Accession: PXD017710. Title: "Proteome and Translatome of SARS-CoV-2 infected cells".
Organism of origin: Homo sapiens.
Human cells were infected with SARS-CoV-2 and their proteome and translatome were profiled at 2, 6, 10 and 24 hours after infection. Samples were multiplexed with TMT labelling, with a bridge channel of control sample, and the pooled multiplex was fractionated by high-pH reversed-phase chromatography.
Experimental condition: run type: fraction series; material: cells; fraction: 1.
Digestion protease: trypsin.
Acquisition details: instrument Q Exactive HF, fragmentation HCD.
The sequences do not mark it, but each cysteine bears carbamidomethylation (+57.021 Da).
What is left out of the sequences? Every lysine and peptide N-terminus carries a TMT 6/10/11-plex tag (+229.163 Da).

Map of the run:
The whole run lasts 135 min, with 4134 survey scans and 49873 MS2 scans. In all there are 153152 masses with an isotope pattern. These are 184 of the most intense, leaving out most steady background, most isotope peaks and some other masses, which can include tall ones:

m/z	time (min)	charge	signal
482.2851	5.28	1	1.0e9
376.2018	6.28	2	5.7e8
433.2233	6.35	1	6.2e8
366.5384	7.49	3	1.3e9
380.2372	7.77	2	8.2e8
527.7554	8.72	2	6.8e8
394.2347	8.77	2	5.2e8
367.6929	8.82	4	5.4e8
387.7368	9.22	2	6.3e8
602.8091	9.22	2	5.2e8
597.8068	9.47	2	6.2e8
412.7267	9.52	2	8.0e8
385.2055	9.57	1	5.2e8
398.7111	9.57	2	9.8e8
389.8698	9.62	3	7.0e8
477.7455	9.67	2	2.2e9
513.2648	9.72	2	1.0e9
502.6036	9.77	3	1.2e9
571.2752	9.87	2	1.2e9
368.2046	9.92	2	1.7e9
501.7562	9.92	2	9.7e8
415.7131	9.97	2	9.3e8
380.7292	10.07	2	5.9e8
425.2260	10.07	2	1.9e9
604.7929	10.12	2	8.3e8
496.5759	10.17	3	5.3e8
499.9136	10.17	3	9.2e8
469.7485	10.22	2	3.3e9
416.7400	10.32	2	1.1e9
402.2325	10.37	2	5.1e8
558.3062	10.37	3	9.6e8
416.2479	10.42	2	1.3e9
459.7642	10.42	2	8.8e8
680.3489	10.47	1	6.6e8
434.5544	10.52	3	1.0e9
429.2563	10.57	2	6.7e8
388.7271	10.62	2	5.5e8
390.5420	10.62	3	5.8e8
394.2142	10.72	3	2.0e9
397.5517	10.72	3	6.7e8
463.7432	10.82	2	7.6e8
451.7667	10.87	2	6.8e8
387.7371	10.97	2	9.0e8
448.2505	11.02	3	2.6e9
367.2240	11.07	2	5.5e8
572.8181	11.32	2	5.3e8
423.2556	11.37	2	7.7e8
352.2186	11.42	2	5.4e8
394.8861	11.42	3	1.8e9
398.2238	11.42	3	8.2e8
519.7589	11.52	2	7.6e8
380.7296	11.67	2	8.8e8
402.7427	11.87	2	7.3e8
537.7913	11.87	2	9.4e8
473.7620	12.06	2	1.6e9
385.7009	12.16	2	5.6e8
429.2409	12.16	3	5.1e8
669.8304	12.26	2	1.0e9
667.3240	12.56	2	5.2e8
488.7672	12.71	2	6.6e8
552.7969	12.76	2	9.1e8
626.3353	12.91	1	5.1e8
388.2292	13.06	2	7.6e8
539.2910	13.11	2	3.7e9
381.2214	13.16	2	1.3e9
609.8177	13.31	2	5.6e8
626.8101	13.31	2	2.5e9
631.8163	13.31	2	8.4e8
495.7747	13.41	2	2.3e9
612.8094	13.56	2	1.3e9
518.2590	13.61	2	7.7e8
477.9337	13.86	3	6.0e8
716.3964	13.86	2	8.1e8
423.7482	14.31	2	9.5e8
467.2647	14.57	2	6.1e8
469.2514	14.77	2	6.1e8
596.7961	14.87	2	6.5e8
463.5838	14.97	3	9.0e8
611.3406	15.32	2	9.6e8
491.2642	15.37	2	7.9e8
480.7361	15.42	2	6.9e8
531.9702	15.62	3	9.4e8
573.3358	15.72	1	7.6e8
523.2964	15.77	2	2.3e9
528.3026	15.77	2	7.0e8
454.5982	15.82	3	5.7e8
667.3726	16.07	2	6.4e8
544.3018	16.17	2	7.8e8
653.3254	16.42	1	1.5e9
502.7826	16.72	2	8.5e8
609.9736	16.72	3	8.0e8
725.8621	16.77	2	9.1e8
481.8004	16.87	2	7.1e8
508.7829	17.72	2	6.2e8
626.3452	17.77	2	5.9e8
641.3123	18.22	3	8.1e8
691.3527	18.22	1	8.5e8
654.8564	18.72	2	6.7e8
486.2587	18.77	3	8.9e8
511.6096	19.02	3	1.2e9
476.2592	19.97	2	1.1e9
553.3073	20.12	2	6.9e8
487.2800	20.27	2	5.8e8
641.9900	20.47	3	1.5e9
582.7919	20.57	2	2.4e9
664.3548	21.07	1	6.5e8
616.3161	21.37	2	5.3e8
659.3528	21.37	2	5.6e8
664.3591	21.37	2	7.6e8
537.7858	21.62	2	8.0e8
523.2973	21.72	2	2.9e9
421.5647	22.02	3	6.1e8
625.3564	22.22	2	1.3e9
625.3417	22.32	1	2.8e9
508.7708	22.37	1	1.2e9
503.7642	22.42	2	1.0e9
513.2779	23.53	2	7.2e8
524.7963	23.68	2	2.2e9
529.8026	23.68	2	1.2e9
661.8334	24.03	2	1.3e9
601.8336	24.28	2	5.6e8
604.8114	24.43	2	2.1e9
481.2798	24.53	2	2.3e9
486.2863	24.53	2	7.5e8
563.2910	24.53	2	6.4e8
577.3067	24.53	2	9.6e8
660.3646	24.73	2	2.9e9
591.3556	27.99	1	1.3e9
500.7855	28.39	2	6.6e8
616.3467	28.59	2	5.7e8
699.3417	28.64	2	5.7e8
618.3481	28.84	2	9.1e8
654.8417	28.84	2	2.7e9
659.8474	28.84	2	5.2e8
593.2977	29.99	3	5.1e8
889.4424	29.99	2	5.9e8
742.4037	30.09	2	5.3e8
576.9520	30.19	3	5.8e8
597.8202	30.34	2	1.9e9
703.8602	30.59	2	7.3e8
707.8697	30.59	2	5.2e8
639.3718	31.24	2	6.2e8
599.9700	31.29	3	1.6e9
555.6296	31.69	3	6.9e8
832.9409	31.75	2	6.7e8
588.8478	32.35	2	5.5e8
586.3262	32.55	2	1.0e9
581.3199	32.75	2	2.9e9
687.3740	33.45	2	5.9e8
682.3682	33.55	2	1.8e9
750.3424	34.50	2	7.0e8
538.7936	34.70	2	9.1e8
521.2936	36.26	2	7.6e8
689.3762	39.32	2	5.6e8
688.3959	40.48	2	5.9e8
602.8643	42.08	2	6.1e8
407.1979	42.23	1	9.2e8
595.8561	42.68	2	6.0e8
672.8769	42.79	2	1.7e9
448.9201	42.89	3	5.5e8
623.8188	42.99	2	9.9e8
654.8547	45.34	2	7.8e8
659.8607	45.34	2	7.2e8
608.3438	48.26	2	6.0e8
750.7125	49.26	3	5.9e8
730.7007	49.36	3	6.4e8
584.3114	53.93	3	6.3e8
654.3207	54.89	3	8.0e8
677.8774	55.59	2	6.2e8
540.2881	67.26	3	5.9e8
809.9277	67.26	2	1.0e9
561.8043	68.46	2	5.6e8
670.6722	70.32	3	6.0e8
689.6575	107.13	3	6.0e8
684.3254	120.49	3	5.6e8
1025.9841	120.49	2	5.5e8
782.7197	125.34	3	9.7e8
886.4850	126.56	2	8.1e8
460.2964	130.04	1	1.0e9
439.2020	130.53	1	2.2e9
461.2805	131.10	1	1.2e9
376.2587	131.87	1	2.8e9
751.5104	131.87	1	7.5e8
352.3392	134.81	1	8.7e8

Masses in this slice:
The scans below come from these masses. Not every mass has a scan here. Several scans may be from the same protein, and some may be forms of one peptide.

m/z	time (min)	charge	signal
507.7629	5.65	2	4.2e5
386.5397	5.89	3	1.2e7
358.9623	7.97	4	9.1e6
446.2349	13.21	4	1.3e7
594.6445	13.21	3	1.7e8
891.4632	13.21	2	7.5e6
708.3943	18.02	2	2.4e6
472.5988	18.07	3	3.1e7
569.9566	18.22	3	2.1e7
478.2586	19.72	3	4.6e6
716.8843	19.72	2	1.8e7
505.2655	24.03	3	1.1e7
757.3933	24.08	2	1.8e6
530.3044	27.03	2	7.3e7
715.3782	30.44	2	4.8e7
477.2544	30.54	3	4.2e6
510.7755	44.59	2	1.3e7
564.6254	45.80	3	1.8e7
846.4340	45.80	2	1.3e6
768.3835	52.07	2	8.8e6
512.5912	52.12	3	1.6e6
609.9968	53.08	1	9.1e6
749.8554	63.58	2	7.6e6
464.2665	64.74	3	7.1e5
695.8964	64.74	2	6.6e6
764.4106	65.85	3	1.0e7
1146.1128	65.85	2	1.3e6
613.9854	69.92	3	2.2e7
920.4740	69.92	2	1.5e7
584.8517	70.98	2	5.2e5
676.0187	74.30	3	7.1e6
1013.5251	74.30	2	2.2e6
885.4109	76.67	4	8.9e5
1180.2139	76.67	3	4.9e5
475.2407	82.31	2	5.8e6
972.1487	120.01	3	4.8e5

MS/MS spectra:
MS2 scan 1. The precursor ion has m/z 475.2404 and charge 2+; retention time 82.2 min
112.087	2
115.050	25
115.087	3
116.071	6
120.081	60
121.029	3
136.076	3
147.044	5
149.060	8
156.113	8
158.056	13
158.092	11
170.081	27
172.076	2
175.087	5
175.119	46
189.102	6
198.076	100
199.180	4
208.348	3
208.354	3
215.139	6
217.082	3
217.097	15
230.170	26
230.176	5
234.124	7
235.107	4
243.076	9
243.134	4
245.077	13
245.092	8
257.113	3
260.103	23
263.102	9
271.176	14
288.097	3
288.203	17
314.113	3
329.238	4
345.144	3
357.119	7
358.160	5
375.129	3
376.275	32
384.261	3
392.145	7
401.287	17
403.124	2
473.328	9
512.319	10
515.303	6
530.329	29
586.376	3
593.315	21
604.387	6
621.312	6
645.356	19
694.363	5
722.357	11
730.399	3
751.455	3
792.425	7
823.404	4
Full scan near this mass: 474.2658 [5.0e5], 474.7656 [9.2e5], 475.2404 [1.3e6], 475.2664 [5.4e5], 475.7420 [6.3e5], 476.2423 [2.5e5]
ID: unassigned

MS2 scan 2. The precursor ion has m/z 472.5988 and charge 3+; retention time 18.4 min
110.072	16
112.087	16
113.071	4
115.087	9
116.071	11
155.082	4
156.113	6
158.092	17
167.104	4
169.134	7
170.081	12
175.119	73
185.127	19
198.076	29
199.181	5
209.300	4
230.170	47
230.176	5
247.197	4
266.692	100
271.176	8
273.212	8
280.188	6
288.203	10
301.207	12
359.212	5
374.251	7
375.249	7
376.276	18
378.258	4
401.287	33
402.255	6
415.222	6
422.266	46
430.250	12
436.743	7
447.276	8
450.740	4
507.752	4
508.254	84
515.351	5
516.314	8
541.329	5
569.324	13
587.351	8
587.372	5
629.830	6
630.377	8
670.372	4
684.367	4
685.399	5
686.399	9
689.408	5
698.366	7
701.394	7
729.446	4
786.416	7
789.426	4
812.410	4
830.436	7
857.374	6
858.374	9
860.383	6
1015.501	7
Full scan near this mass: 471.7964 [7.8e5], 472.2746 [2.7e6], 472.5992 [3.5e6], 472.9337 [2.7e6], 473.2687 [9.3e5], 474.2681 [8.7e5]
ID: AERENADIIR 0.99
Source protein: ATPase family AAA domain-containing protein 3A (ATAD3A, Q9NVI7) (or a close relative)
What each peak is:
m/z 175.119: y1
m/z 288.203: y2
m/z 401.287: y3
m/z 516.314: y4
m/z 587.351: y5
m/z 701.394: y6
m/z 830.436: y7
m/z 301.207: b1
m/z 430.250: b2
m/z 415.222: b5(2+)
m/z 450.740: b6(2+)
m/z 1015.501: b7
m/z 508.254: b7(2+)
m/z 158.092: y1-NH3
m/z 271.176: y2-NH3
m/z 684.367: y6-NH3
m/z 569.324: b3-NH3
m/z 698.366: b4-NH3
m/z 812.410: b5-NH3
m/z 273.212: a1
m/z 402.255: a2
m/z 112.087: R-NH3 immonium
m/z 230.170: whole tag

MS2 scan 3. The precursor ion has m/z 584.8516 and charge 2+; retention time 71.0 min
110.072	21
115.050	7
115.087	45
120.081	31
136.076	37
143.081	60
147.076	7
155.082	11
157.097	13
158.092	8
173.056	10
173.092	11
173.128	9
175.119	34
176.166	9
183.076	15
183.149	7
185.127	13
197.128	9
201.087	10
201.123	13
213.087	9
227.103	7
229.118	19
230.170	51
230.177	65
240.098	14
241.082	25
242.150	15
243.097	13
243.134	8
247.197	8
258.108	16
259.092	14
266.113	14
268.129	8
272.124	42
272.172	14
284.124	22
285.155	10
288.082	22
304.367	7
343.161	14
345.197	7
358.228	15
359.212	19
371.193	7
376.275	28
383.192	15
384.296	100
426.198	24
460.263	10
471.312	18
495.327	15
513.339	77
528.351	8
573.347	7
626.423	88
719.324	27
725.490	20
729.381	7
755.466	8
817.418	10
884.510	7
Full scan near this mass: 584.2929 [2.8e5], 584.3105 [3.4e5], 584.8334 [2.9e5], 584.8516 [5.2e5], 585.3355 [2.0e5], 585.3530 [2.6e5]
ID: not identified

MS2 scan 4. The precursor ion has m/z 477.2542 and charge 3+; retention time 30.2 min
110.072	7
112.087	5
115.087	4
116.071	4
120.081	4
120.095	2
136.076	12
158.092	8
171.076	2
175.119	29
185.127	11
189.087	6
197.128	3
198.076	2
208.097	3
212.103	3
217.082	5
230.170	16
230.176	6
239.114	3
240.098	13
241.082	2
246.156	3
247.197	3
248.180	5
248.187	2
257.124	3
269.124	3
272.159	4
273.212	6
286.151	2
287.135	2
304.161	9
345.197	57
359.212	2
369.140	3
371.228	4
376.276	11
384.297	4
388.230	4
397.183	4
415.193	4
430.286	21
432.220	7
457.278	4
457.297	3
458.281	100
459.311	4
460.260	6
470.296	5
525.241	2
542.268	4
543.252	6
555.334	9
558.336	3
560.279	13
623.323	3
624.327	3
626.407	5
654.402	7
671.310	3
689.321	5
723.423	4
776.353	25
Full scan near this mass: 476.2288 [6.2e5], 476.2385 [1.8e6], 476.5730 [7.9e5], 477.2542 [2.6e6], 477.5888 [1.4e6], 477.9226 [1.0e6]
ID: DLPVSEQQER 0.99
Source protein: 26S proteasome non-ATPase regulatory subunit 13 (PSMD13, Q9UNM6)
What each peak is:
m/z 175.119: y1
m/z 304.161: y2
m/z 432.220: y3
m/z 560.279: y4
m/z 689.321: y5
m/z 776.353: y6
m/z 345.197: b1
m/z 458.281: b2
m/z 555.334: b3
m/z 654.402: b4
m/z 158.092: y1-NH3
m/z 286.151: y2-H2O
m/z 287.135: y2-NH3
m/z 415.193: y3-NH3
m/z 542.268: y4-H2O
m/z 543.252: y4-NH3
m/z 671.310: y5-H2O
m/z 723.423: b5-H2O
m/z 430.286: a2
m/z 626.407: a4
m/z 189.087: int. SE-CO
m/z 197.128: int. PV
m/z 217.082: int. SE
m/z 257.124: int. QQ
m/z 112.087: R-NH3 immonium
m/z 230.170: whole tag

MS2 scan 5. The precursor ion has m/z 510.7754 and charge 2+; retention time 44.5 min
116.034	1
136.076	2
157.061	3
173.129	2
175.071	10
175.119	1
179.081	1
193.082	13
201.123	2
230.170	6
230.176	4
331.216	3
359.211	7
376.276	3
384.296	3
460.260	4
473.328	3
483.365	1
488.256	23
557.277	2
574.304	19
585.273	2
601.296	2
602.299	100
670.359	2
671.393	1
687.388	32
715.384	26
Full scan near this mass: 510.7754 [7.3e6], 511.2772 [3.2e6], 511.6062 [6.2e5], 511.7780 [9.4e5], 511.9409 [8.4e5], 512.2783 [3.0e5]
ID: EENLISS 0.75; else EENLLSS 0.10; else EENILSS 0.10
Mass alone cannot separate the I and L versions.
Source protein: Cytosolic Fe-S cluster assembly factor NUBP1 (NUBP1, P53384) (or a close relative)
What each peak is, assuming the first:
m/z 193.082: y2
m/z 359.211: b1
m/z 488.256: b2
m/z 602.299: b3
m/z 715.384: b4
m/z 175.071: y2-H2O
m/z 585.273: b3-NH3
m/z 331.216: a1
m/z 460.260: a2
m/z 574.304: a3
m/z 687.388: a4
m/z 173.129: int. IS-CO
m/z 201.123: int. IS
m/z 230.170: whole tag

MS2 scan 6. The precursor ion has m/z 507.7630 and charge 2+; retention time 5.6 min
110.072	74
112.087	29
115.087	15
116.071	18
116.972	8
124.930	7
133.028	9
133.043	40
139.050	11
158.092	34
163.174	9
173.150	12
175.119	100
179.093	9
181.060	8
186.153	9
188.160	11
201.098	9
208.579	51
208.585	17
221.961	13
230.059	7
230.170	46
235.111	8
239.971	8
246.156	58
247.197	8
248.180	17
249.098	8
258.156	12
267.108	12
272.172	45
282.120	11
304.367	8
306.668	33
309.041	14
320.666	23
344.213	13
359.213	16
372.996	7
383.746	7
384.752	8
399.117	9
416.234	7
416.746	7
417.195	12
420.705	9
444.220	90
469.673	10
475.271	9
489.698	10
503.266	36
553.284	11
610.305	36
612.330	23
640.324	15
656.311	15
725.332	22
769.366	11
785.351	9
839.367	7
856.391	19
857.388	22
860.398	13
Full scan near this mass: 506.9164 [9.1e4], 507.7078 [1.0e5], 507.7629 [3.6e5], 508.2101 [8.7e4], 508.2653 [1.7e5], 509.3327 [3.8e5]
ID: EGSHEAR 0.98
Source protein: Phenylalanine--tRNA ligase alpha subunit (FARSA, Q9Y285)
What each peak is:
m/z 175.119: y1
m/z 246.156: y2
m/z 656.311: y6
m/z 359.213: b1
m/z 416.234: b2
m/z 503.266: b3
m/z 640.324: b4
m/z 320.666: b4(2+)
m/z 769.366: b5
m/z 420.705: b6(2+)
m/z 158.092: y1-NH3
m/z 475.271: a3
m/z 612.330: a4
m/z 282.120: int. GSH
m/z 110.072: H immonium
m/z 112.087: R-NH3 immonium
m/z 230.170: whole tag

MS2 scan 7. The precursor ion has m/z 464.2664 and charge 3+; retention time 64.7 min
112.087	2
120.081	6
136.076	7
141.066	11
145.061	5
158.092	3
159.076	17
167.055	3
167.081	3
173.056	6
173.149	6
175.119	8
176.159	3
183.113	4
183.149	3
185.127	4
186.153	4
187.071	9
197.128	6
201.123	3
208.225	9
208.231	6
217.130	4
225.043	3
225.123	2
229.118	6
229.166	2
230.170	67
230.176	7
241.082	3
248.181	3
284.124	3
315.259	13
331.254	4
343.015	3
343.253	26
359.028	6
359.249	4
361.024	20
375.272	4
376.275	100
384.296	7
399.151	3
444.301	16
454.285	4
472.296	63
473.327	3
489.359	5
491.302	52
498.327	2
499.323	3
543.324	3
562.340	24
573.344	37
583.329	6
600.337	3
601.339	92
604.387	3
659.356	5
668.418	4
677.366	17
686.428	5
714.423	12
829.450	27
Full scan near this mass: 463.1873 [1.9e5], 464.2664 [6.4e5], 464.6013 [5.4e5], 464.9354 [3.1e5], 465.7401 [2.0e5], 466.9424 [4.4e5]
ID: LEELDADK 0.99
Source protein: ATP-binding cassette sub-family F member 2 (ABCF2, Q9UG63)
What each peak is:
m/z 376.275: y1
m/z 491.302: y2
m/z 562.340: y3
m/z 677.366: y4
m/z 343.253: b1
m/z 472.296: b2
m/z 601.339: b3
m/z 714.423: b4
m/z 829.450: b5
m/z 359.249: y1-NH3
m/z 659.356: y4-H2O
m/z 454.285: b2-H2O
m/z 583.329: b3-H2O
m/z 315.259: a1
m/z 444.301: a2
m/z 573.344: a3
m/z 686.428: a4
m/z 159.076: int. DA-CO
m/z 187.071: int. DA
m/z 201.123: int. LD-CO
m/z 229.118: int. LD
m/z 230.170: whole tag

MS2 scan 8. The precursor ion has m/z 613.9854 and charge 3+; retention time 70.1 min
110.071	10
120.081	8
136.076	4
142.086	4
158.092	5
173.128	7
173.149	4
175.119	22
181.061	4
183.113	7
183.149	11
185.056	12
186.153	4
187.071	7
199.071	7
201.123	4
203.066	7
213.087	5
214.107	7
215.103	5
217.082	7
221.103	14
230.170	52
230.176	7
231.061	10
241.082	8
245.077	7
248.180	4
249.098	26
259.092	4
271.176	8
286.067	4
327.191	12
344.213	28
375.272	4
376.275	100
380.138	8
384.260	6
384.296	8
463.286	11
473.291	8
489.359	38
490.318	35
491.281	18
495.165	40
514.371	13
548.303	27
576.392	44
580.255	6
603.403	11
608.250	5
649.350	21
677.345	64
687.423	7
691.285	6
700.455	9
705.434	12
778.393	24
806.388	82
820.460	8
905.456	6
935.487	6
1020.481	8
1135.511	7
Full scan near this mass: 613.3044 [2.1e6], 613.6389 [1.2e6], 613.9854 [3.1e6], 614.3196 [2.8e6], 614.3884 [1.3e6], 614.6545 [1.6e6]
ID: NFGEEVDDESLK 0.99
Source protein: Polyadenylate-binding protein 4 (PABPC4, Q13310)
What each peak is:
m/z 376.275: y1
m/z 489.359: y2
m/z 576.392: y3
m/z 705.434: y4
m/z 820.460: y5
m/z 935.487: y6
m/z 344.213: b1
m/z 491.281: b2
m/z 548.303: b3
m/z 677.345: b4
m/z 806.388: b5
m/z 905.456: b6
m/z 1020.481: b7
m/z 1135.511: b8
m/z 687.423: y4-H2O
m/z 463.286: a2
m/z 649.350: a4
m/z 778.393: a5
m/z 173.128: int. SL-CO
m/z 183.113: int. SL-H2O
m/z 187.071: int. GE
m/z 199.071: int. ES-H2O
m/z 201.123: int. SL
m/z 203.066: int. DD-CO
m/z 215.103: int. VD
m/z 217.082: int. ES
m/z 231.061: int. DD
m/z 241.082: int. EE-H2O
m/z 245.077: int. DE
m/z 259.092: int. EE
m/z 120.081: F immonium
m/z 230.170: whole tag

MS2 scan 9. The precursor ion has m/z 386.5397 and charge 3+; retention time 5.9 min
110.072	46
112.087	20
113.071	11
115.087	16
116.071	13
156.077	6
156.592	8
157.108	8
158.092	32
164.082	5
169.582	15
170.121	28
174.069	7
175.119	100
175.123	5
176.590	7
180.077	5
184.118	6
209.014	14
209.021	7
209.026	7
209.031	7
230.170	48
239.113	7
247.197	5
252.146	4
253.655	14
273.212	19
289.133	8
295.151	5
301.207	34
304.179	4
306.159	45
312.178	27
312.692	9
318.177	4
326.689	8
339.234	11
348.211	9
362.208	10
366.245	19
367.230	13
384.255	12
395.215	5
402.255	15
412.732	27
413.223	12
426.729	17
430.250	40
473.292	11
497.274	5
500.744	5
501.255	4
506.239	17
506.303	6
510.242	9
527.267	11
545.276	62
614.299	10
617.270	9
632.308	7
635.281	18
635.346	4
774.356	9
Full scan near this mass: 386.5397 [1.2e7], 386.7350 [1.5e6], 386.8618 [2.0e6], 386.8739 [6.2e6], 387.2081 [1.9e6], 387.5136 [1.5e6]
ID: HREAEMR 0.99
Source protein: Programmed cell death protein 5 (PDCD5, O14737)
What each peak is:
m/z 175.119: y1
m/z 306.159: y2
m/z 506.239: y4
m/z 635.281: y5
m/z 367.230: b1
m/z 184.118: b1(2+)
m/z 326.689: b3(2+)
m/z 362.208: b4(2+)
m/z 426.729: b5(2+)
m/z 157.108: y1-H2O
m/z 158.092: y1-NH3
m/z 289.133: y2-NH3
m/z 617.270: y5-H2O
m/z 774.356: y6-NH3
m/z 506.303: b2-NH3
m/z 253.655: b2-NH3(2+)
m/z 635.346: b3-NH3
m/z 318.177: b3-NH3(2+)
m/z 339.234: a1
m/z 110.072: H immonium
m/z 112.087: R-NH3 immonium
m/z 230.170: whole tag

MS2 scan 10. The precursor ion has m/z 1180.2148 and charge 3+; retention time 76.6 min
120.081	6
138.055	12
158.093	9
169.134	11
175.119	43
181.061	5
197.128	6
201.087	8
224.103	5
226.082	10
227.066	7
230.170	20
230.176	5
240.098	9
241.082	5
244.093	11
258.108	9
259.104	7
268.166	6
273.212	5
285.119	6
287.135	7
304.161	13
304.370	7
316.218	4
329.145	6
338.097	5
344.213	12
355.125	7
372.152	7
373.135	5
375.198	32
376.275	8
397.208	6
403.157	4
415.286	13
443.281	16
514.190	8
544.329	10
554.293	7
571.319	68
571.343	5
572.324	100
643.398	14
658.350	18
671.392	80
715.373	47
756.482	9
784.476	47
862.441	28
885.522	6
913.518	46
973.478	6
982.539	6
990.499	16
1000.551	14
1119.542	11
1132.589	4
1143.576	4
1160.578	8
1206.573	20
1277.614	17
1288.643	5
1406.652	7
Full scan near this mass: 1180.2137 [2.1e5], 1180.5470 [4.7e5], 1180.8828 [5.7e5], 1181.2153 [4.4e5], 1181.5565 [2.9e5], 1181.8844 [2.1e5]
ID: GGVEVLESCQGSSNGAQDQEASEQFGSPVAER 0.99
Source protein: RNA N(6)-adenosine-methyltransferase METTL16 (METTL16, Q86W50)
What each peak is:
m/z 175.119: y1
m/z 304.161: y2
m/z 375.198: y3
m/z 571.319: y5
m/z 658.350: y6
m/z 715.373: y7
m/z 862.441: y8
m/z 990.499: y9
m/z 1119.542: y10
m/z 1206.573: y11
m/z 1277.614: y12
m/z 1406.652: y13
m/z 344.213: b2
m/z 443.281: b3
m/z 572.324: b4
m/z 671.392: b5
m/z 784.476: b6
m/z 913.518: b7
m/z 1000.551: b8
m/z 1160.578: b9
m/z 1288.643: b10
m/z 158.093: y1-NH3
m/z 287.135: y2-NH3
m/z 554.293: y5-NH3
m/z 973.478: y9-NH3
m/z 982.539: b8-H2O
m/z 316.218: a2
m/z 415.286: a3
m/z 544.329: a4
m/z 643.398: a5
m/z 756.482: a6
m/z 885.522: a7
m/z 1132.589: a9
m/z 169.134: int. PV-CO
m/z 197.128: int. PV
m/z 201.087: int. EA
m/z 240.098: int. QE-H2O
m/z 244.093: int. QD
m/z 258.108: int. QE
m/z 259.104: int. SNG
m/z 268.166: int. PVA
m/z 329.145: int. QEA
m/z 355.125: int. DQE-H2O
m/z 372.152: int. QDQ
m/z 373.135: int. DQE
m/z 397.208: int. PVAE
m/z 120.081: F immonium
m/z 230.170: whole tag

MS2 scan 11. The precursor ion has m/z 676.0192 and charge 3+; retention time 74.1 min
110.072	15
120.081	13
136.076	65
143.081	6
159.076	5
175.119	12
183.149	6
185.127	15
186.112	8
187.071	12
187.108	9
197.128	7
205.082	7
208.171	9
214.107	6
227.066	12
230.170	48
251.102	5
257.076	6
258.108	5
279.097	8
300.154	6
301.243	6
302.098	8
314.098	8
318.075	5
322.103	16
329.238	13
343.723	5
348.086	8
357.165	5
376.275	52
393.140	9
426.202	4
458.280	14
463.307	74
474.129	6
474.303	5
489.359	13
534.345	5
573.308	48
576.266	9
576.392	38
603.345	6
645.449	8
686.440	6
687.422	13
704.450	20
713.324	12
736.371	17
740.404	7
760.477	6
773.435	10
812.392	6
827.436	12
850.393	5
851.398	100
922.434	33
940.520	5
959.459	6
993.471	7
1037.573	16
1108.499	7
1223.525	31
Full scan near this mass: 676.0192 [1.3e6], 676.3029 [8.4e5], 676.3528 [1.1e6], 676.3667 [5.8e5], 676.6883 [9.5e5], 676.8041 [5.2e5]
ID: VEDYDAADDVQLSK 0.99
Source protein: Basal cell adhesion molecule (BCAM, P50895)
What each peak is:
m/z 376.275: y1
m/z 463.307: y2
m/z 576.392: y3
m/z 704.450: y4
m/z 329.238: b1
m/z 458.280: b2
m/z 573.308: b3
m/z 736.371: b4
m/z 851.398: b5
m/z 922.434: b6
m/z 993.471: b7
m/z 1108.499: b8
m/z 1223.525: b9
m/z 686.440: y4-H2O
m/z 687.422: y4-NH3
m/z 343.723: y4-H2O(2+)
m/z 301.243: a1
m/z 143.081: int. AA
m/z 159.076: int. DA-CO
m/z 187.071: int. DA
m/z 251.102: int. DY-CO
m/z 258.108: int. DAA
m/z 279.097: int. DY
m/z 302.098: int. ADD
m/z 136.076: Y immonium
m/z 230.170: whole tag

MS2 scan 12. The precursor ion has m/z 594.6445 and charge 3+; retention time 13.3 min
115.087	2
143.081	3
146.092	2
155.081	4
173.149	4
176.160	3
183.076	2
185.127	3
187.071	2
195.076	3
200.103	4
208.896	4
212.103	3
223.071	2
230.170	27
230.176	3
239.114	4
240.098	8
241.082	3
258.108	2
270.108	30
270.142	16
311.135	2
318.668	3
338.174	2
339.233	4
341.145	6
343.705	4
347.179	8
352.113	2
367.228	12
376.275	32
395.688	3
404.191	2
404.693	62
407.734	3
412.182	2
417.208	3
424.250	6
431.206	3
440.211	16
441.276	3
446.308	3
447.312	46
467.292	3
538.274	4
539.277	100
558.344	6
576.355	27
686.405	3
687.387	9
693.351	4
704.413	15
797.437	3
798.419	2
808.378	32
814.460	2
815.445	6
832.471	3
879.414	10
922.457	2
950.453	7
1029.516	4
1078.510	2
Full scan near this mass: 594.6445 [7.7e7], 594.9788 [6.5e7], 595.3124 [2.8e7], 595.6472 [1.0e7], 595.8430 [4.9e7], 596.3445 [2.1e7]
ID: HGDPGDAAQQEAK 0.99
Source protein: Programmed cell death protein 5 (PDCD5, O14737)
What each peak is:
m/z 376.275: y1
m/z 447.312: y2
m/z 576.355: y3
m/z 704.413: y4
m/z 832.471: y5
m/z 367.228: b1
m/z 424.250: b2
m/z 539.277: b3
m/z 270.142: b3(2+)
m/z 318.668: b4(2+)
m/z 693.351: b5
m/z 347.179: b5(2+)
m/z 808.378: b6
m/z 404.693: b6(2+)
m/z 879.414: b7
m/z 440.211: b7(2+)
m/z 950.453: b8
m/z 1078.510: b9
m/z 558.344: y3-H2O
m/z 686.405: y4-H2O
m/z 687.387: y4-NH3
m/z 343.705: y4-H2O(2+)
m/z 814.460: y5-H2O
m/z 815.445: y5-NH3
m/z 407.734: y5-H2O(2+)
m/z 338.174: b5-H2O(2+)
m/z 395.688: b6-H2O(2+)
m/z 431.206: b7-H2O(2+)
m/z 339.233: a1
m/z 922.457: a8
m/z 115.087: int. AA-CO
m/z 143.081: int. AA
m/z 155.081: int. PG
m/z 187.071: int. DA
m/z 200.103: int. AQ
m/z 240.098: int. QE-H2O
m/z 258.108: int. QE
m/z 270.108: int. GDP
m/z 341.145: int. PGDA
m/z 412.182: int. PGDAA
m/z 230.170: whole tag

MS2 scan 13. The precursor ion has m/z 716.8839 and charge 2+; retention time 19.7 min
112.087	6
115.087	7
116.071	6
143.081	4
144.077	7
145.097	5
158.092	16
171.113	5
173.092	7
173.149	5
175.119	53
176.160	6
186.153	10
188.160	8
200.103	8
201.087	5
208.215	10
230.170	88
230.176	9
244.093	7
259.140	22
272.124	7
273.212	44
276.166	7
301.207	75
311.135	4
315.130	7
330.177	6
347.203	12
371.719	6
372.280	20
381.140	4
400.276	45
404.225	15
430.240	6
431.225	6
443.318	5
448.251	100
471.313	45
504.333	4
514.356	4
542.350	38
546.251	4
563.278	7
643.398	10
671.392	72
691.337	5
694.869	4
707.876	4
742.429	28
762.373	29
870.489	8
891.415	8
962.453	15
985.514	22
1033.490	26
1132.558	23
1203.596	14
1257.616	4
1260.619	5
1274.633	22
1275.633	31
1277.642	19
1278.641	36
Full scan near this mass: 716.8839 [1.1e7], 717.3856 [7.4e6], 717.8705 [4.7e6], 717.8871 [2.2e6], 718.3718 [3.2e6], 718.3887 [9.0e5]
ID: AVAAEAQDTATR 0.99
Source protein: Laminin subunit alpha-5 (LAMA5, O15230)
What each peak is:
m/z 175.119: y1
m/z 276.166: y2
m/z 347.203: y3
m/z 448.251: y4
m/z 563.278: y5
m/z 691.337: y6
m/z 762.373: y7
m/z 891.415: y8
m/z 962.453: y9
m/z 1033.490: y10
m/z 1132.558: y11
m/z 301.207: b1
m/z 400.276: b2
m/z 471.313: b3
m/z 542.350: b4
m/z 671.392: b5
m/z 742.429: b6
m/z 870.489: b7
m/z 985.514: b8
m/z 158.092: y1-NH3
m/z 259.140: y2-NH3
m/z 330.177: y3-NH3
m/z 430.240: y4-H2O
m/z 431.225: y4-NH3
m/z 546.251: y5-NH3
m/z 273.212: a1
m/z 372.280: a2
m/z 443.318: a3
m/z 514.356: a4
m/z 643.398: a5
m/z 707.876: precursor-H2O(2+)
m/z 115.087: int. AA-CO
m/z 143.081: int. AA
m/z 145.097: int. TA-CO
m/z 171.113: int. VA
m/z 173.092: int. TA
m/z 200.103: int. AQ
m/z 201.087: int. AE
m/z 244.093: int. QD
m/z 272.124: int. AAE
m/z 315.130: int. AQD
m/z 112.087: R-NH3 immonium
m/z 230.170: whole tag

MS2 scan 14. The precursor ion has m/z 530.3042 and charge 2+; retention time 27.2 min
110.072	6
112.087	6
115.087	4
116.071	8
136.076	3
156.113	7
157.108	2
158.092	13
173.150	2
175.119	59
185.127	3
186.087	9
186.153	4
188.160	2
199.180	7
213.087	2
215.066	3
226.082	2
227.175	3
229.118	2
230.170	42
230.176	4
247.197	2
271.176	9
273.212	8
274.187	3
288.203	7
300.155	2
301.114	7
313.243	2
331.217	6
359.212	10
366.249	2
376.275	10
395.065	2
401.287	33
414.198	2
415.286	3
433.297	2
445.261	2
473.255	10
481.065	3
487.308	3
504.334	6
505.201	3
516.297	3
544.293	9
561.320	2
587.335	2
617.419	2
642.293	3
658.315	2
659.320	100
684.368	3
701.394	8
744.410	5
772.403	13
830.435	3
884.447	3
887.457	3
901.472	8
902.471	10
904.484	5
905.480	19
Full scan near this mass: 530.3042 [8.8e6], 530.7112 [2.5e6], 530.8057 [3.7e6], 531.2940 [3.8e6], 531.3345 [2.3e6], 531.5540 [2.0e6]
Against scan 2, this peptide measures about 356.18 Da lighter. The peaks in common include that scan's y1, y2, y3 and y6. Shifted by that mass: scan 2's b7 to 659.320 (b4 here).
ID: ENADIIR 0.99
Source protein: ATPase family AAA domain-containing protein 3A (ATAD3A, Q9NVI7) (or a close relative)
What each peak is:
m/z 175.119: y1
m/z 288.203: y2
m/z 401.287: y3
m/z 701.394: y6
m/z 359.212: b1
m/z 473.255: b2
m/z 544.293: b3
m/z 659.320: b4
m/z 772.403: b5
m/z 157.108: y1-H2O
m/z 158.092: y1-NH3
m/z 271.176: y2-NH3
m/z 684.368: y6-NH3
m/z 642.293: b4-NH3
m/z 331.217: a1
m/z 445.261: a2
m/z 516.297: a3
m/z 744.410: a5
m/z 186.087: int. NA
m/z 199.180: int. II-CO
m/z 227.175: int. II
m/z 229.118: int. DI
m/z 300.155: int. ADI
m/z 301.114: int. NAD
m/z 414.198: int. NADI
m/z 112.087: R-NH3 immonium
m/z 230.170: whole tag

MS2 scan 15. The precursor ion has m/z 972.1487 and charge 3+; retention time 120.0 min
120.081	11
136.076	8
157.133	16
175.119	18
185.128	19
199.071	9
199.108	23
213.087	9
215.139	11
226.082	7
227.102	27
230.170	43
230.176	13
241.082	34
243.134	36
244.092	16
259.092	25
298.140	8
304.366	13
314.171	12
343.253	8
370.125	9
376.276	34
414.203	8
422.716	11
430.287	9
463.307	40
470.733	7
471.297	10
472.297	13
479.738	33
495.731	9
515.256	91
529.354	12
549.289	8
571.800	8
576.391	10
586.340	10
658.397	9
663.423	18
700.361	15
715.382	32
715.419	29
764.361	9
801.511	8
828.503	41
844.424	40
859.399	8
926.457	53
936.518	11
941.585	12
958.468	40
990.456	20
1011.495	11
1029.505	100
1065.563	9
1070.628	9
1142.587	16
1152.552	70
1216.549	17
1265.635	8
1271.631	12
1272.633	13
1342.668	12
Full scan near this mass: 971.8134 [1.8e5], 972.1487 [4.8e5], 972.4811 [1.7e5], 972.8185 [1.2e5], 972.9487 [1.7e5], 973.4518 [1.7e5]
ID: IENEENAIEAIELPEPEAM[Oxidation]ELER isolated at M+1 0.99
Source protein: Small subunit processome component 20 homolog (UTP20, O75691)
What each peak is:
m/z 175.119: y1
m/z 764.361: y6
m/z 990.456: y8
m/z 495.731: y8(2+)
m/z 1216.549: y10
m/z 343.253: b1
m/z 472.297: b2
m/z 586.340: b3
m/z 715.382: b4
m/z 844.424: b5
m/z 958.468: b6
m/z 1029.505: b7
m/z 1142.587: b8
m/z 1271.631: b9
m/z 1342.668: b10
m/z 700.361: y6-CH4SO
m/z 926.457: y8-CH4SO
m/z 1152.552: y10-CH4SO
m/z 1265.635: y11-CH4SO
m/z 1011.495: b7-H2O
m/z 298.140: int. PEA
m/z 314.171: int. AIE
m/z 230.170: whole tag
m/z 1272.633: b9 13C

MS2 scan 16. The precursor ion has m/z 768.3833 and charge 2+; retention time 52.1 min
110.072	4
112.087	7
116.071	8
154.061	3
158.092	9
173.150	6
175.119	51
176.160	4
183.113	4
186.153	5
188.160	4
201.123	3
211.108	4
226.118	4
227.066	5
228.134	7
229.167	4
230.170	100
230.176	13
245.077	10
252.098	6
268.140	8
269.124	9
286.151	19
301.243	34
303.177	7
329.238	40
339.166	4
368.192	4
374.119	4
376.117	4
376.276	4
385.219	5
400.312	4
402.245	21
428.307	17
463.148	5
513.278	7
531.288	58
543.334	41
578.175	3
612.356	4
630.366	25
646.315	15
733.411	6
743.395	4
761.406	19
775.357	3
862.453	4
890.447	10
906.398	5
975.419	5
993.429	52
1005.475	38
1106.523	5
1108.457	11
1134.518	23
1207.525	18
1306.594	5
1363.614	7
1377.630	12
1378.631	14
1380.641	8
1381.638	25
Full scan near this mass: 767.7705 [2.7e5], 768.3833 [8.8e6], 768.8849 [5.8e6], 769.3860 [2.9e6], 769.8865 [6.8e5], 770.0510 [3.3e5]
ID: VVDSMEDEVQR 0.99
Source protein: Phenylalanine--tRNA ligase alpha subunit (FARSA, Q9Y285)
What each peak is:
m/z 175.119: y1
m/z 303.177: y2
m/z 402.245: y3
m/z 531.288: y4
m/z 646.315: y5
m/z 775.357: y6
m/z 906.398: y7
m/z 993.429: y8
m/z 1108.457: y9
m/z 1207.525: y10
m/z 329.238: b1
m/z 428.307: b2
m/z 543.334: b3
m/z 630.366: b4
m/z 761.406: b5
m/z 890.447: b6
m/z 1005.475: b7
m/z 1134.518: b8
m/z 158.092: y1-NH3
m/z 286.151: y2-NH3
m/z 385.219: y3-NH3
m/z 513.278: y4-H2O
m/z 975.419: y8-H2O
m/z 612.356: b4-H2O
m/z 743.395: b5-H2O
m/z 301.243: a1
m/z 400.312: a2
m/z 733.411: a5
m/z 862.453: a6
m/z 1106.523: a8
m/z 227.066: int. ED-H2O
m/z 228.134: int. VQ
m/z 245.077: int. ED
m/z 374.119: int. EDE
m/z 376.117: int. MED
m/z 463.148: int. DSME
m/z 112.087: R-NH3 immonium
m/z 230.170: whole tag

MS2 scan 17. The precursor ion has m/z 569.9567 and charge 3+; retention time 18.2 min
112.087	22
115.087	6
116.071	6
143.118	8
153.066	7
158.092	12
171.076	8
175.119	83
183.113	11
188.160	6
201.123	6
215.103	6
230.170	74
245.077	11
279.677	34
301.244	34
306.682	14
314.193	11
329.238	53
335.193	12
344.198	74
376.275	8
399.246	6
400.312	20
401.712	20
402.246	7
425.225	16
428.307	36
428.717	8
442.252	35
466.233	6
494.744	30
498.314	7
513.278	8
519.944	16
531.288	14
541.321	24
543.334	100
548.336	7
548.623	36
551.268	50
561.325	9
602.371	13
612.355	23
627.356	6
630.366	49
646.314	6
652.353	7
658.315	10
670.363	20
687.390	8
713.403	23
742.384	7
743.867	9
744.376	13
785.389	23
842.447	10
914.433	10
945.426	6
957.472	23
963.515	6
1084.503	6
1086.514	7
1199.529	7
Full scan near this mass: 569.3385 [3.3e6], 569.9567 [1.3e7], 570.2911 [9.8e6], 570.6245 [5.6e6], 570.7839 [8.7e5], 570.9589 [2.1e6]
Compared with scan 16, this peptide measures about 172.10 Da heavier. Shared peaks include that scan's b1, b2, b3, b4 and y1.
ID: VVDSM[Oxidation]EDEVQRR 0.99
Source protein: Phenylalanine--tRNA ligase alpha subunit (FARSA, Q9Y285)
What each peak is:
m/z 175.119: y1
m/z 279.677: y4(2+)
m/z 687.390: y5
m/z 344.198: y5(2+)
m/z 401.712: y6(2+)
m/z 466.233: y7(2+)
m/z 329.238: b1
m/z 428.307: b2
m/z 543.334: b3
m/z 630.366: b4
m/z 158.092: y1-NH3
m/z 314.193: y2-NH3
m/z 442.252: y3-NH3
m/z 541.321: y4-NH3
m/z 670.363: y5-NH3
m/z 335.193: y5-H2O(2+)
m/z 785.389: y6-NH3
m/z 914.433: y7-NH3
m/z 612.355: b4-H2O
m/z 713.403: b5-CH4SO
m/z 842.447: b6-CH4SO
m/z 957.472: b7-CH4SO
m/z 1086.514: b8-CH4SO
m/z 301.244: a1
m/z 400.312: a2
m/z 602.371: a4
m/z 548.623: precursor-CH4SO(3+)
m/z 215.103: int. VD
m/z 245.077: int. ED
m/z 513.278: int. EVQR
m/z 112.087: R-NH3 immonium
m/z 230.170: whole tag

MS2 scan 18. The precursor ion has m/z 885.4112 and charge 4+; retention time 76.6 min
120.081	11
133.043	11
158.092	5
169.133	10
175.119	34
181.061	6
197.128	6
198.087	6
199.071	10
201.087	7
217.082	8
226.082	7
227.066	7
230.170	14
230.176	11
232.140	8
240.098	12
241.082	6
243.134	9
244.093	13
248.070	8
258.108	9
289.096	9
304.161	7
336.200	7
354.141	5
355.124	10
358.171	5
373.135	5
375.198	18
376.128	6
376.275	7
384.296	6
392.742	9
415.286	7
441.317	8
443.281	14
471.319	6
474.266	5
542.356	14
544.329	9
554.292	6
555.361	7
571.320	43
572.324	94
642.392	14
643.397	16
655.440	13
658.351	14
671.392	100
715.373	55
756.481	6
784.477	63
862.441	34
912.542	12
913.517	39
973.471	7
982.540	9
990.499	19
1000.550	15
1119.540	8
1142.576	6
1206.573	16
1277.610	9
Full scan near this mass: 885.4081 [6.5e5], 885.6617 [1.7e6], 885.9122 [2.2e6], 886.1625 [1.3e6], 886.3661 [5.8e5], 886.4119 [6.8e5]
Same neutral mass as scan 10, at another charge and at about the same time. Shared peaks include scan 10's y5, y6, y7, y8, y9, y10, y11 and y12.
ID: GGVEVLESCQGSSNGAQDQEASEQFGSPVAER 0.99
Source protein: RNA N(6)-adenosine-methyltransferase METTL16 (METTL16, Q86W50)
What each peak is:
m/z 175.119: y1
m/z 304.161: y2
m/z 375.198: y3
m/z 474.266: y4
m/z 571.320: y5
m/z 658.351: y6
m/z 715.373: y7
m/z 862.441: y8
m/z 990.499: y9
m/z 1119.540: y10
m/z 1206.573: y11
m/z 1277.610: y12
m/z 443.281: b3
m/z 572.324: b4
m/z 671.392: b5
m/z 784.477: b6
m/z 913.517: b7
m/z 1000.550: b8
m/z 158.092: y1-NH3
m/z 358.171: y3-NH3
m/z 554.292: y5-NH3
m/z 973.471: y9-NH3
m/z 982.540: b8-H2O
m/z 1142.576: b9-H2O
m/z 415.286: a3
m/z 544.329: a4
m/z 643.397: a5
m/z 756.481: a6
m/z 169.133: int. PV-CO
m/z 197.128: int. PV
m/z 199.071: int. ES-H2O
m/z 201.087: int. EA
m/z 217.082: int. ES
m/z 240.098: int. QE-H2O
m/z 243.134: int. LE
m/z 244.093: int. QD
m/z 248.070: int. SC
m/z 258.108: int. QE
m/z 289.096: int. CQ
m/z 355.124: int. DQE-H2O
m/z 373.135: int. DQE
m/z 376.128: int. SCQ
m/z 120.081: F immonium
m/z 133.043: C(cam) immonium
m/z 230.170: whole tag

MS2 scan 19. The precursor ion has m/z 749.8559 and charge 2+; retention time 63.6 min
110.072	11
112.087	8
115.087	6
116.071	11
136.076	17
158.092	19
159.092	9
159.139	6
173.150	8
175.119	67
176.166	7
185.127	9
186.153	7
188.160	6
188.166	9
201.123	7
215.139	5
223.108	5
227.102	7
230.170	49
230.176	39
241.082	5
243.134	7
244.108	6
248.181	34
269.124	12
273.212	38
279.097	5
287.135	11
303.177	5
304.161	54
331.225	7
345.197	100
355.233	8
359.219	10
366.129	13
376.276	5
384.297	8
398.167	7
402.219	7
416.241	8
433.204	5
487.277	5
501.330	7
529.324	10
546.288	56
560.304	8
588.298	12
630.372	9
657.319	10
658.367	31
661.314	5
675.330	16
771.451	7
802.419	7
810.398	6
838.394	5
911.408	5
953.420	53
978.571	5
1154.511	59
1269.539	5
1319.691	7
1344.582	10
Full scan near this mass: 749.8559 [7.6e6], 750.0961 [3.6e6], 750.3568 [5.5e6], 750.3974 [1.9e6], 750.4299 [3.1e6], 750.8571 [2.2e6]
ID: N[Deamidated]GWSYDIEER 0.99
Source protein: NADH dehydrogenase [ubiquinone] iron-sulfur protein 4, mitochondrial (NDUFS4, O43181)
What each peak is:
m/z 175.119: y1
m/z 304.161: y2
m/z 433.204: y3
m/z 546.288: y4
m/z 661.314: y5
m/z 911.408: y7
m/z 1154.511: y9
m/z 345.197: b1
m/z 402.219: b2
m/z 588.298: b3
m/z 675.330: b4
m/z 838.394: b5
m/z 953.420: b6
m/z 158.092: y1-NH3
m/z 287.135: y2-NH3
m/z 657.319: b4-H2O
m/z 560.304: a3
m/z 810.398: a5
m/z 215.139: int. IE-CO
m/z 243.134: int. IE
m/z 244.108: int. GW
m/z 279.097: int. YD
m/z 366.129: int. SYD
m/z 112.087: R-NH3 immonium
m/z 136.076: Y immonium
m/z 159.092: W immonium
m/z 230.170: whole tag

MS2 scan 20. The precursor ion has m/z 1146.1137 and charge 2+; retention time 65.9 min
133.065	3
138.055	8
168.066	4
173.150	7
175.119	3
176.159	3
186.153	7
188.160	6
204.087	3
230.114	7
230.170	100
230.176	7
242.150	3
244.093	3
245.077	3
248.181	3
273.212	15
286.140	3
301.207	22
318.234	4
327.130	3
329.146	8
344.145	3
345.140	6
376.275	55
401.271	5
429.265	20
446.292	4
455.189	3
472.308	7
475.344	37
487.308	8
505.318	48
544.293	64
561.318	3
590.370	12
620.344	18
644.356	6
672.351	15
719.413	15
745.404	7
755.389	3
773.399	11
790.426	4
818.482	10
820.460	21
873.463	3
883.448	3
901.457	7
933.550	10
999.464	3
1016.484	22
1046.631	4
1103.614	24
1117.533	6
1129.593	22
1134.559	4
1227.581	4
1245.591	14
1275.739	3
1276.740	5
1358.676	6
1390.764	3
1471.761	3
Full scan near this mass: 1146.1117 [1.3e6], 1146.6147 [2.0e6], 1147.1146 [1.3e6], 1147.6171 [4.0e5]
ID: AQDQTQDTQLITVDEK 0.99
Source protein: NADH dehydrogenase [ubiquinone] iron-sulfur protein 4, mitochondrial (NDUFS4, O43181)
What each peak is:
m/z 376.275: y1
m/z 505.318: y2
m/z 620.344: y3
m/z 719.413: y4
m/z 820.460: y5
m/z 933.550: y6
m/z 1046.631: y7
m/z 1275.739: y9
m/z 1390.764: y10
m/z 301.207: b1
m/z 429.265: b2
m/z 544.293: b3
m/z 672.351: b4
m/z 773.399: b5
m/z 901.457: b6
m/z 1016.484: b7
m/z 1117.533: b8
m/z 1245.591: b9
m/z 1358.676: b10
m/z 1471.761: b11
m/z 487.308: y2-H2O
m/z 755.389: b5-H2O
m/z 883.448: b6-H2O
m/z 999.464: b7-NH3
m/z 1227.581: b9-H2O
m/z 273.212: a1
m/z 401.271: a2
m/z 644.356: a4
m/z 745.404: a5
m/z 873.463: a6
m/z 230.114: int. QT
m/z 242.150: int. QL
m/z 244.093: int. QD
m/z 245.077: int. DE
m/z 327.130: int. DQT-H2O
m/z 344.145: int. VDE
m/z 345.140: int. DQT
m/z 230.170: whole tag

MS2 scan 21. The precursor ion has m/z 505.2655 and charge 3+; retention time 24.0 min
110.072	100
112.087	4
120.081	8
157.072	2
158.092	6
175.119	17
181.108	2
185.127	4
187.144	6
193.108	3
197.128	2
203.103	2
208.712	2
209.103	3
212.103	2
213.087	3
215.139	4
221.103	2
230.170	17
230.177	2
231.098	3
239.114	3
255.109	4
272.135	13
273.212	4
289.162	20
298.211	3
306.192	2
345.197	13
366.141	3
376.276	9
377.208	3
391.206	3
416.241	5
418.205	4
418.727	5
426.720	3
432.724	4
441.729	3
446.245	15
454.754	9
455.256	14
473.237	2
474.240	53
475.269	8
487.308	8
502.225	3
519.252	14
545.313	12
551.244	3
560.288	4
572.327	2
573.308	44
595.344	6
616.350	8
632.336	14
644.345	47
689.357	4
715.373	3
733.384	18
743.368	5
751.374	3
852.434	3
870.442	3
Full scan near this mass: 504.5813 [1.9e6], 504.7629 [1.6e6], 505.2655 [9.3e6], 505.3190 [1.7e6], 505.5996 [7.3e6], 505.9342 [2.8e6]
ID: DEVAHTLTENR 0.99
Source protein: RAC-alpha serine/threonine-protein kinase (AKT1, P31749)
What each peak is:
m/z 175.119: y1
m/z 289.162: y2
m/z 418.205: y3
m/z 519.252: y4
m/z 632.336: y5
m/z 733.384: y6
m/z 870.442: y7
m/z 345.197: b1
m/z 474.240: b2
m/z 573.308: b3
m/z 644.345: b4
m/z 391.206: b5(2+)
m/z 441.729: b6(2+)
m/z 158.092: y1-NH3
m/z 272.135: y2-NH3
m/z 502.225: y4-NH3
m/z 715.373: y6-H2O
m/z 852.434: y7-H2O
m/z 426.720: y7-H2O(2+)
m/z 432.724: b6-H2O(2+)
m/z 446.245: a2
m/z 545.313: a3
m/z 616.350: a4
m/z 181.108: int. AH-CO
m/z 187.144: int. TL-CO
m/z 197.128: int. TL-H2O
m/z 203.103: int. TE-CO
m/z 209.103: int. AH
m/z 213.087: int. TE-H2O
m/z 215.139: int. TL
m/z 221.103: int. HT-H2O
m/z 231.098: int. TE
m/z 239.114: int. HT
m/z 110.072: H immonium
m/z 112.087: R-NH3 immonium
m/z 230.170: whole tag

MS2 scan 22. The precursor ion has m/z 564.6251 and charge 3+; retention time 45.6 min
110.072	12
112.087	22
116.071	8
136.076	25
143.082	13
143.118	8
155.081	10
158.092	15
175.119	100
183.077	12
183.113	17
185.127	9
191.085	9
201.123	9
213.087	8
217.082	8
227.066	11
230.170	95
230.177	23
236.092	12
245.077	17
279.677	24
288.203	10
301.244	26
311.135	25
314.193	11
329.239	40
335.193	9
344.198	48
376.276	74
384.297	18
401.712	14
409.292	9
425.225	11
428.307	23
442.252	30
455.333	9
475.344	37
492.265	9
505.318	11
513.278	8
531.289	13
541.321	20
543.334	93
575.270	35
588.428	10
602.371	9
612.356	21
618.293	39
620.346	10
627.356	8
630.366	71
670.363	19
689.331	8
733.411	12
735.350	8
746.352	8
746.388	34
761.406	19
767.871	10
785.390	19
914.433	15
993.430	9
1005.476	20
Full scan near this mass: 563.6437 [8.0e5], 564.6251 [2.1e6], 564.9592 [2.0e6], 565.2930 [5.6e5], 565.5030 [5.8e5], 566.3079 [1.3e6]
Relative to scan 17, the neutral mass is about 15.99 Da lighter. Shared peaks include that scan's b1, b2, b3, b4, y1, y4(2+), y5(2+) and y6(2+).
ID: VVDSMEDEVQRR 0.99
Source protein: Phenylalanine--tRNA ligase alpha subunit (FARSA, Q9Y285)
What each peak is:
m/z 175.119: y1
m/z 279.677: y4(2+)
m/z 344.198: y5(2+)
m/z 401.712: y6(2+)
m/z 575.270: y9(2+)
m/z 329.239: b1
m/z 428.307: b2
m/z 543.334: b3
m/z 630.366: b4
m/z 761.406: b5
m/z 1005.476: b7
m/z 158.092: y1-NH3
m/z 314.193: y2-NH3
m/z 442.252: y3-NH3
m/z 541.321: y4-NH3
m/z 670.363: y5-NH3
m/z 335.193: y5-H2O(2+)
m/z 785.390: y6-NH3
m/z 914.433: y7-NH3
m/z 612.356: b4-H2O
m/z 301.244: a1
m/z 602.371: a4
m/z 733.411: a5
m/z 217.082: int. ED-CO
m/z 227.066: int. ED-H2O
m/z 245.077: int. ED
m/z 513.278: int. EVQR
m/z 112.087: R-NH3 immonium
m/z 230.170: whole tag

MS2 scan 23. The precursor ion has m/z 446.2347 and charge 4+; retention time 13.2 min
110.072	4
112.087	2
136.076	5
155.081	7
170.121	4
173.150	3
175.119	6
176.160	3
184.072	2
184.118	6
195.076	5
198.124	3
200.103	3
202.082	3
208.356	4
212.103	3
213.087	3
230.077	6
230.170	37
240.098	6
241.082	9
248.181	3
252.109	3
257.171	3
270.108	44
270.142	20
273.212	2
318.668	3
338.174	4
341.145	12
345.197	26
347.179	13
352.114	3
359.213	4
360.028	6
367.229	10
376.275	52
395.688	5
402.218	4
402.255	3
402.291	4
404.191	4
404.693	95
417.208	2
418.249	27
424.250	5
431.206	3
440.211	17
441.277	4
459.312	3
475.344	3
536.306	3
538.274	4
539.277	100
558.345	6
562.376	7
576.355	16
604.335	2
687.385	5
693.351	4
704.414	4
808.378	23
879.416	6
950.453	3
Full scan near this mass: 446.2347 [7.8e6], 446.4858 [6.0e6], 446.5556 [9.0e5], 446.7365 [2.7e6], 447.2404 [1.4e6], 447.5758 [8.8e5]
The same neutral mass as scan 12, at another charge and at about the same time. Recurring here: scan 12's b6, b6(2+), b7, b7(2+), b8, y1, y3 and y4.
ID: HGDPGDAAQQEAK 0.99
Source protein: Programmed cell death protein 5 (PDCD5, O14737)
What each peak is:
m/z 376.275: y1
m/z 576.355: y3
m/z 704.414: y4
m/z 367.229: b1
m/z 184.118: b1(2+)
m/z 424.250: b2
m/z 539.277: b3
m/z 270.142: b3(2+)
m/z 318.668: b4(2+)
m/z 693.351: b5
m/z 347.179: b5(2+)
m/z 808.378: b6
m/z 404.693: b6(2+)
m/z 879.416: b7
m/z 440.211: b7(2+)
m/z 950.453: b8
m/z 558.345: y3-H2O
m/z 687.385: y4-NH3
m/z 338.174: b5-H2O(2+)
m/z 395.688: b6-H2O(2+)
m/z 431.206: b7-H2O(2+)
m/z 155.081: int. PG
m/z 200.103: int. AQ
m/z 213.087: int. DP
m/z 270.108: int. GDP
m/z 341.145: int. PGDA
m/z 110.072: H immonium
m/z 230.170: whole tag

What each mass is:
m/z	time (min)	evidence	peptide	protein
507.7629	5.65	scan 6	EGSHEAR	FARSA
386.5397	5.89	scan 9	HREAEMR	PDCD5
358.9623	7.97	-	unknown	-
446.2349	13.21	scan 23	HGDPGDAAQQEAK	PDCD5
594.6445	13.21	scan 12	HGDPGDAAQQEAK	PDCD5
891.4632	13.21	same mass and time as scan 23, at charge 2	HGDPGDAAQQEAK	PDCD5
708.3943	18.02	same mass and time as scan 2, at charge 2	AERENADIIR	ATAD3A (or a close relative)
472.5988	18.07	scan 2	AERENADIIR	ATAD3A (or a close relative)
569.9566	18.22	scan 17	VVDSM[Oxidation]EDEVQRR	FARSA
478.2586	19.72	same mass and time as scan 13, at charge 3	AVAAEAQDTATR	LAMA5
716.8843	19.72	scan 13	AVAAEAQDTATR	LAMA5
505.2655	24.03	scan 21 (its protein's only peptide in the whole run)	DEVAHTLTENR	AKT1 (rests on one peptide)
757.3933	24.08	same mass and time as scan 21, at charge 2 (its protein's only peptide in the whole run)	DEVAHTLTENR	AKT1 (rests on one peptide)
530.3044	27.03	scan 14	ENADIIR	ATAD3A (or a close relative)
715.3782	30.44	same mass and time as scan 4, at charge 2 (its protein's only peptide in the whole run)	DLPVSEQQER	PSMD13 (rests on one peptide)
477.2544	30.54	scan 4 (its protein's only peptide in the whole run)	DLPVSEQQER	PSMD13 (rests on one peptide)
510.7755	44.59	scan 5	EENLISS (I or L uncertain)	NUBP1 (or a close relative)
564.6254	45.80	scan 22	VVDSMEDEVQRR	FARSA
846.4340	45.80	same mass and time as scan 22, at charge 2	VVDSMEDEVQRR	FARSA
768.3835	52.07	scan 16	VVDSMEDEVQR	FARSA
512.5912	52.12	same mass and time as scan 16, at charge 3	VVDSMEDEVQR	FARSA
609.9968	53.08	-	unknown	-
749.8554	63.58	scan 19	N[Deamidated]GWSYDIEER	NDUFS4
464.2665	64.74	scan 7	LEELDADK	ABCF2
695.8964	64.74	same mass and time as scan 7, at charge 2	LEELDADK	ABCF2
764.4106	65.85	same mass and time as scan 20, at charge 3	AQDQTQDTQLITVDEK	NDUFS4
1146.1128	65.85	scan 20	AQDQTQDTQLITVDEK	NDUFS4
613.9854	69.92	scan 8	NFGEEVDDESLK	PABPC4
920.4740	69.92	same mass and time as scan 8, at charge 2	NFGEEVDDESLK	PABPC4
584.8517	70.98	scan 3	unknown	-
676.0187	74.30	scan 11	VEDYDAADDVQLSK	BCAM
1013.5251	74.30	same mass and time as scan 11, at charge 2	VEDYDAADDVQLSK	BCAM
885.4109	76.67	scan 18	GGVEVLESCQGSSNGAQDQEASEQFGSPVAER	METTL16
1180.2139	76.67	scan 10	GGVEVLESCQGSSNGAQDQEASEQFGSPVAER	METTL16
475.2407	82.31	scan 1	unknown	-
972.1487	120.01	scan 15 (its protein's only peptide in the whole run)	IENEENAIEAIELPEPEAM[Oxidation]ELER isolated at M+1	UTP20 (rests on one peptide)

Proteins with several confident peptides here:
- Scans 2 and 14: 2 peptides of ATPase family AAA domain-containing protein 3A (ATAD3A, Q9NVI7). These scans cover residues 199-208 of its 586 residues. Each could also come from a close relative.
- Scans 6, 16, 17 and 22: 3 peptides of Phenylalanine--tRNA ligase alpha subunit (FARSA, Q9Y285). These scans cover residues 73-79 and 128-139 of its 508 residues.
- Scans 9, 12 and 23: 2 peptides of Programmed cell death protein 5 (PDCD5, O14737). These scans cover residues 21-40 of its 125 residues.
- Scans 19 and 20: 2 peptides of NADH dehydrogenase [ubiquinone] iron-sulfur protein 4, mitochondrial (NDUFS4, O43181). These scans cover residues 43-58 and 141-150 of its 175 residues.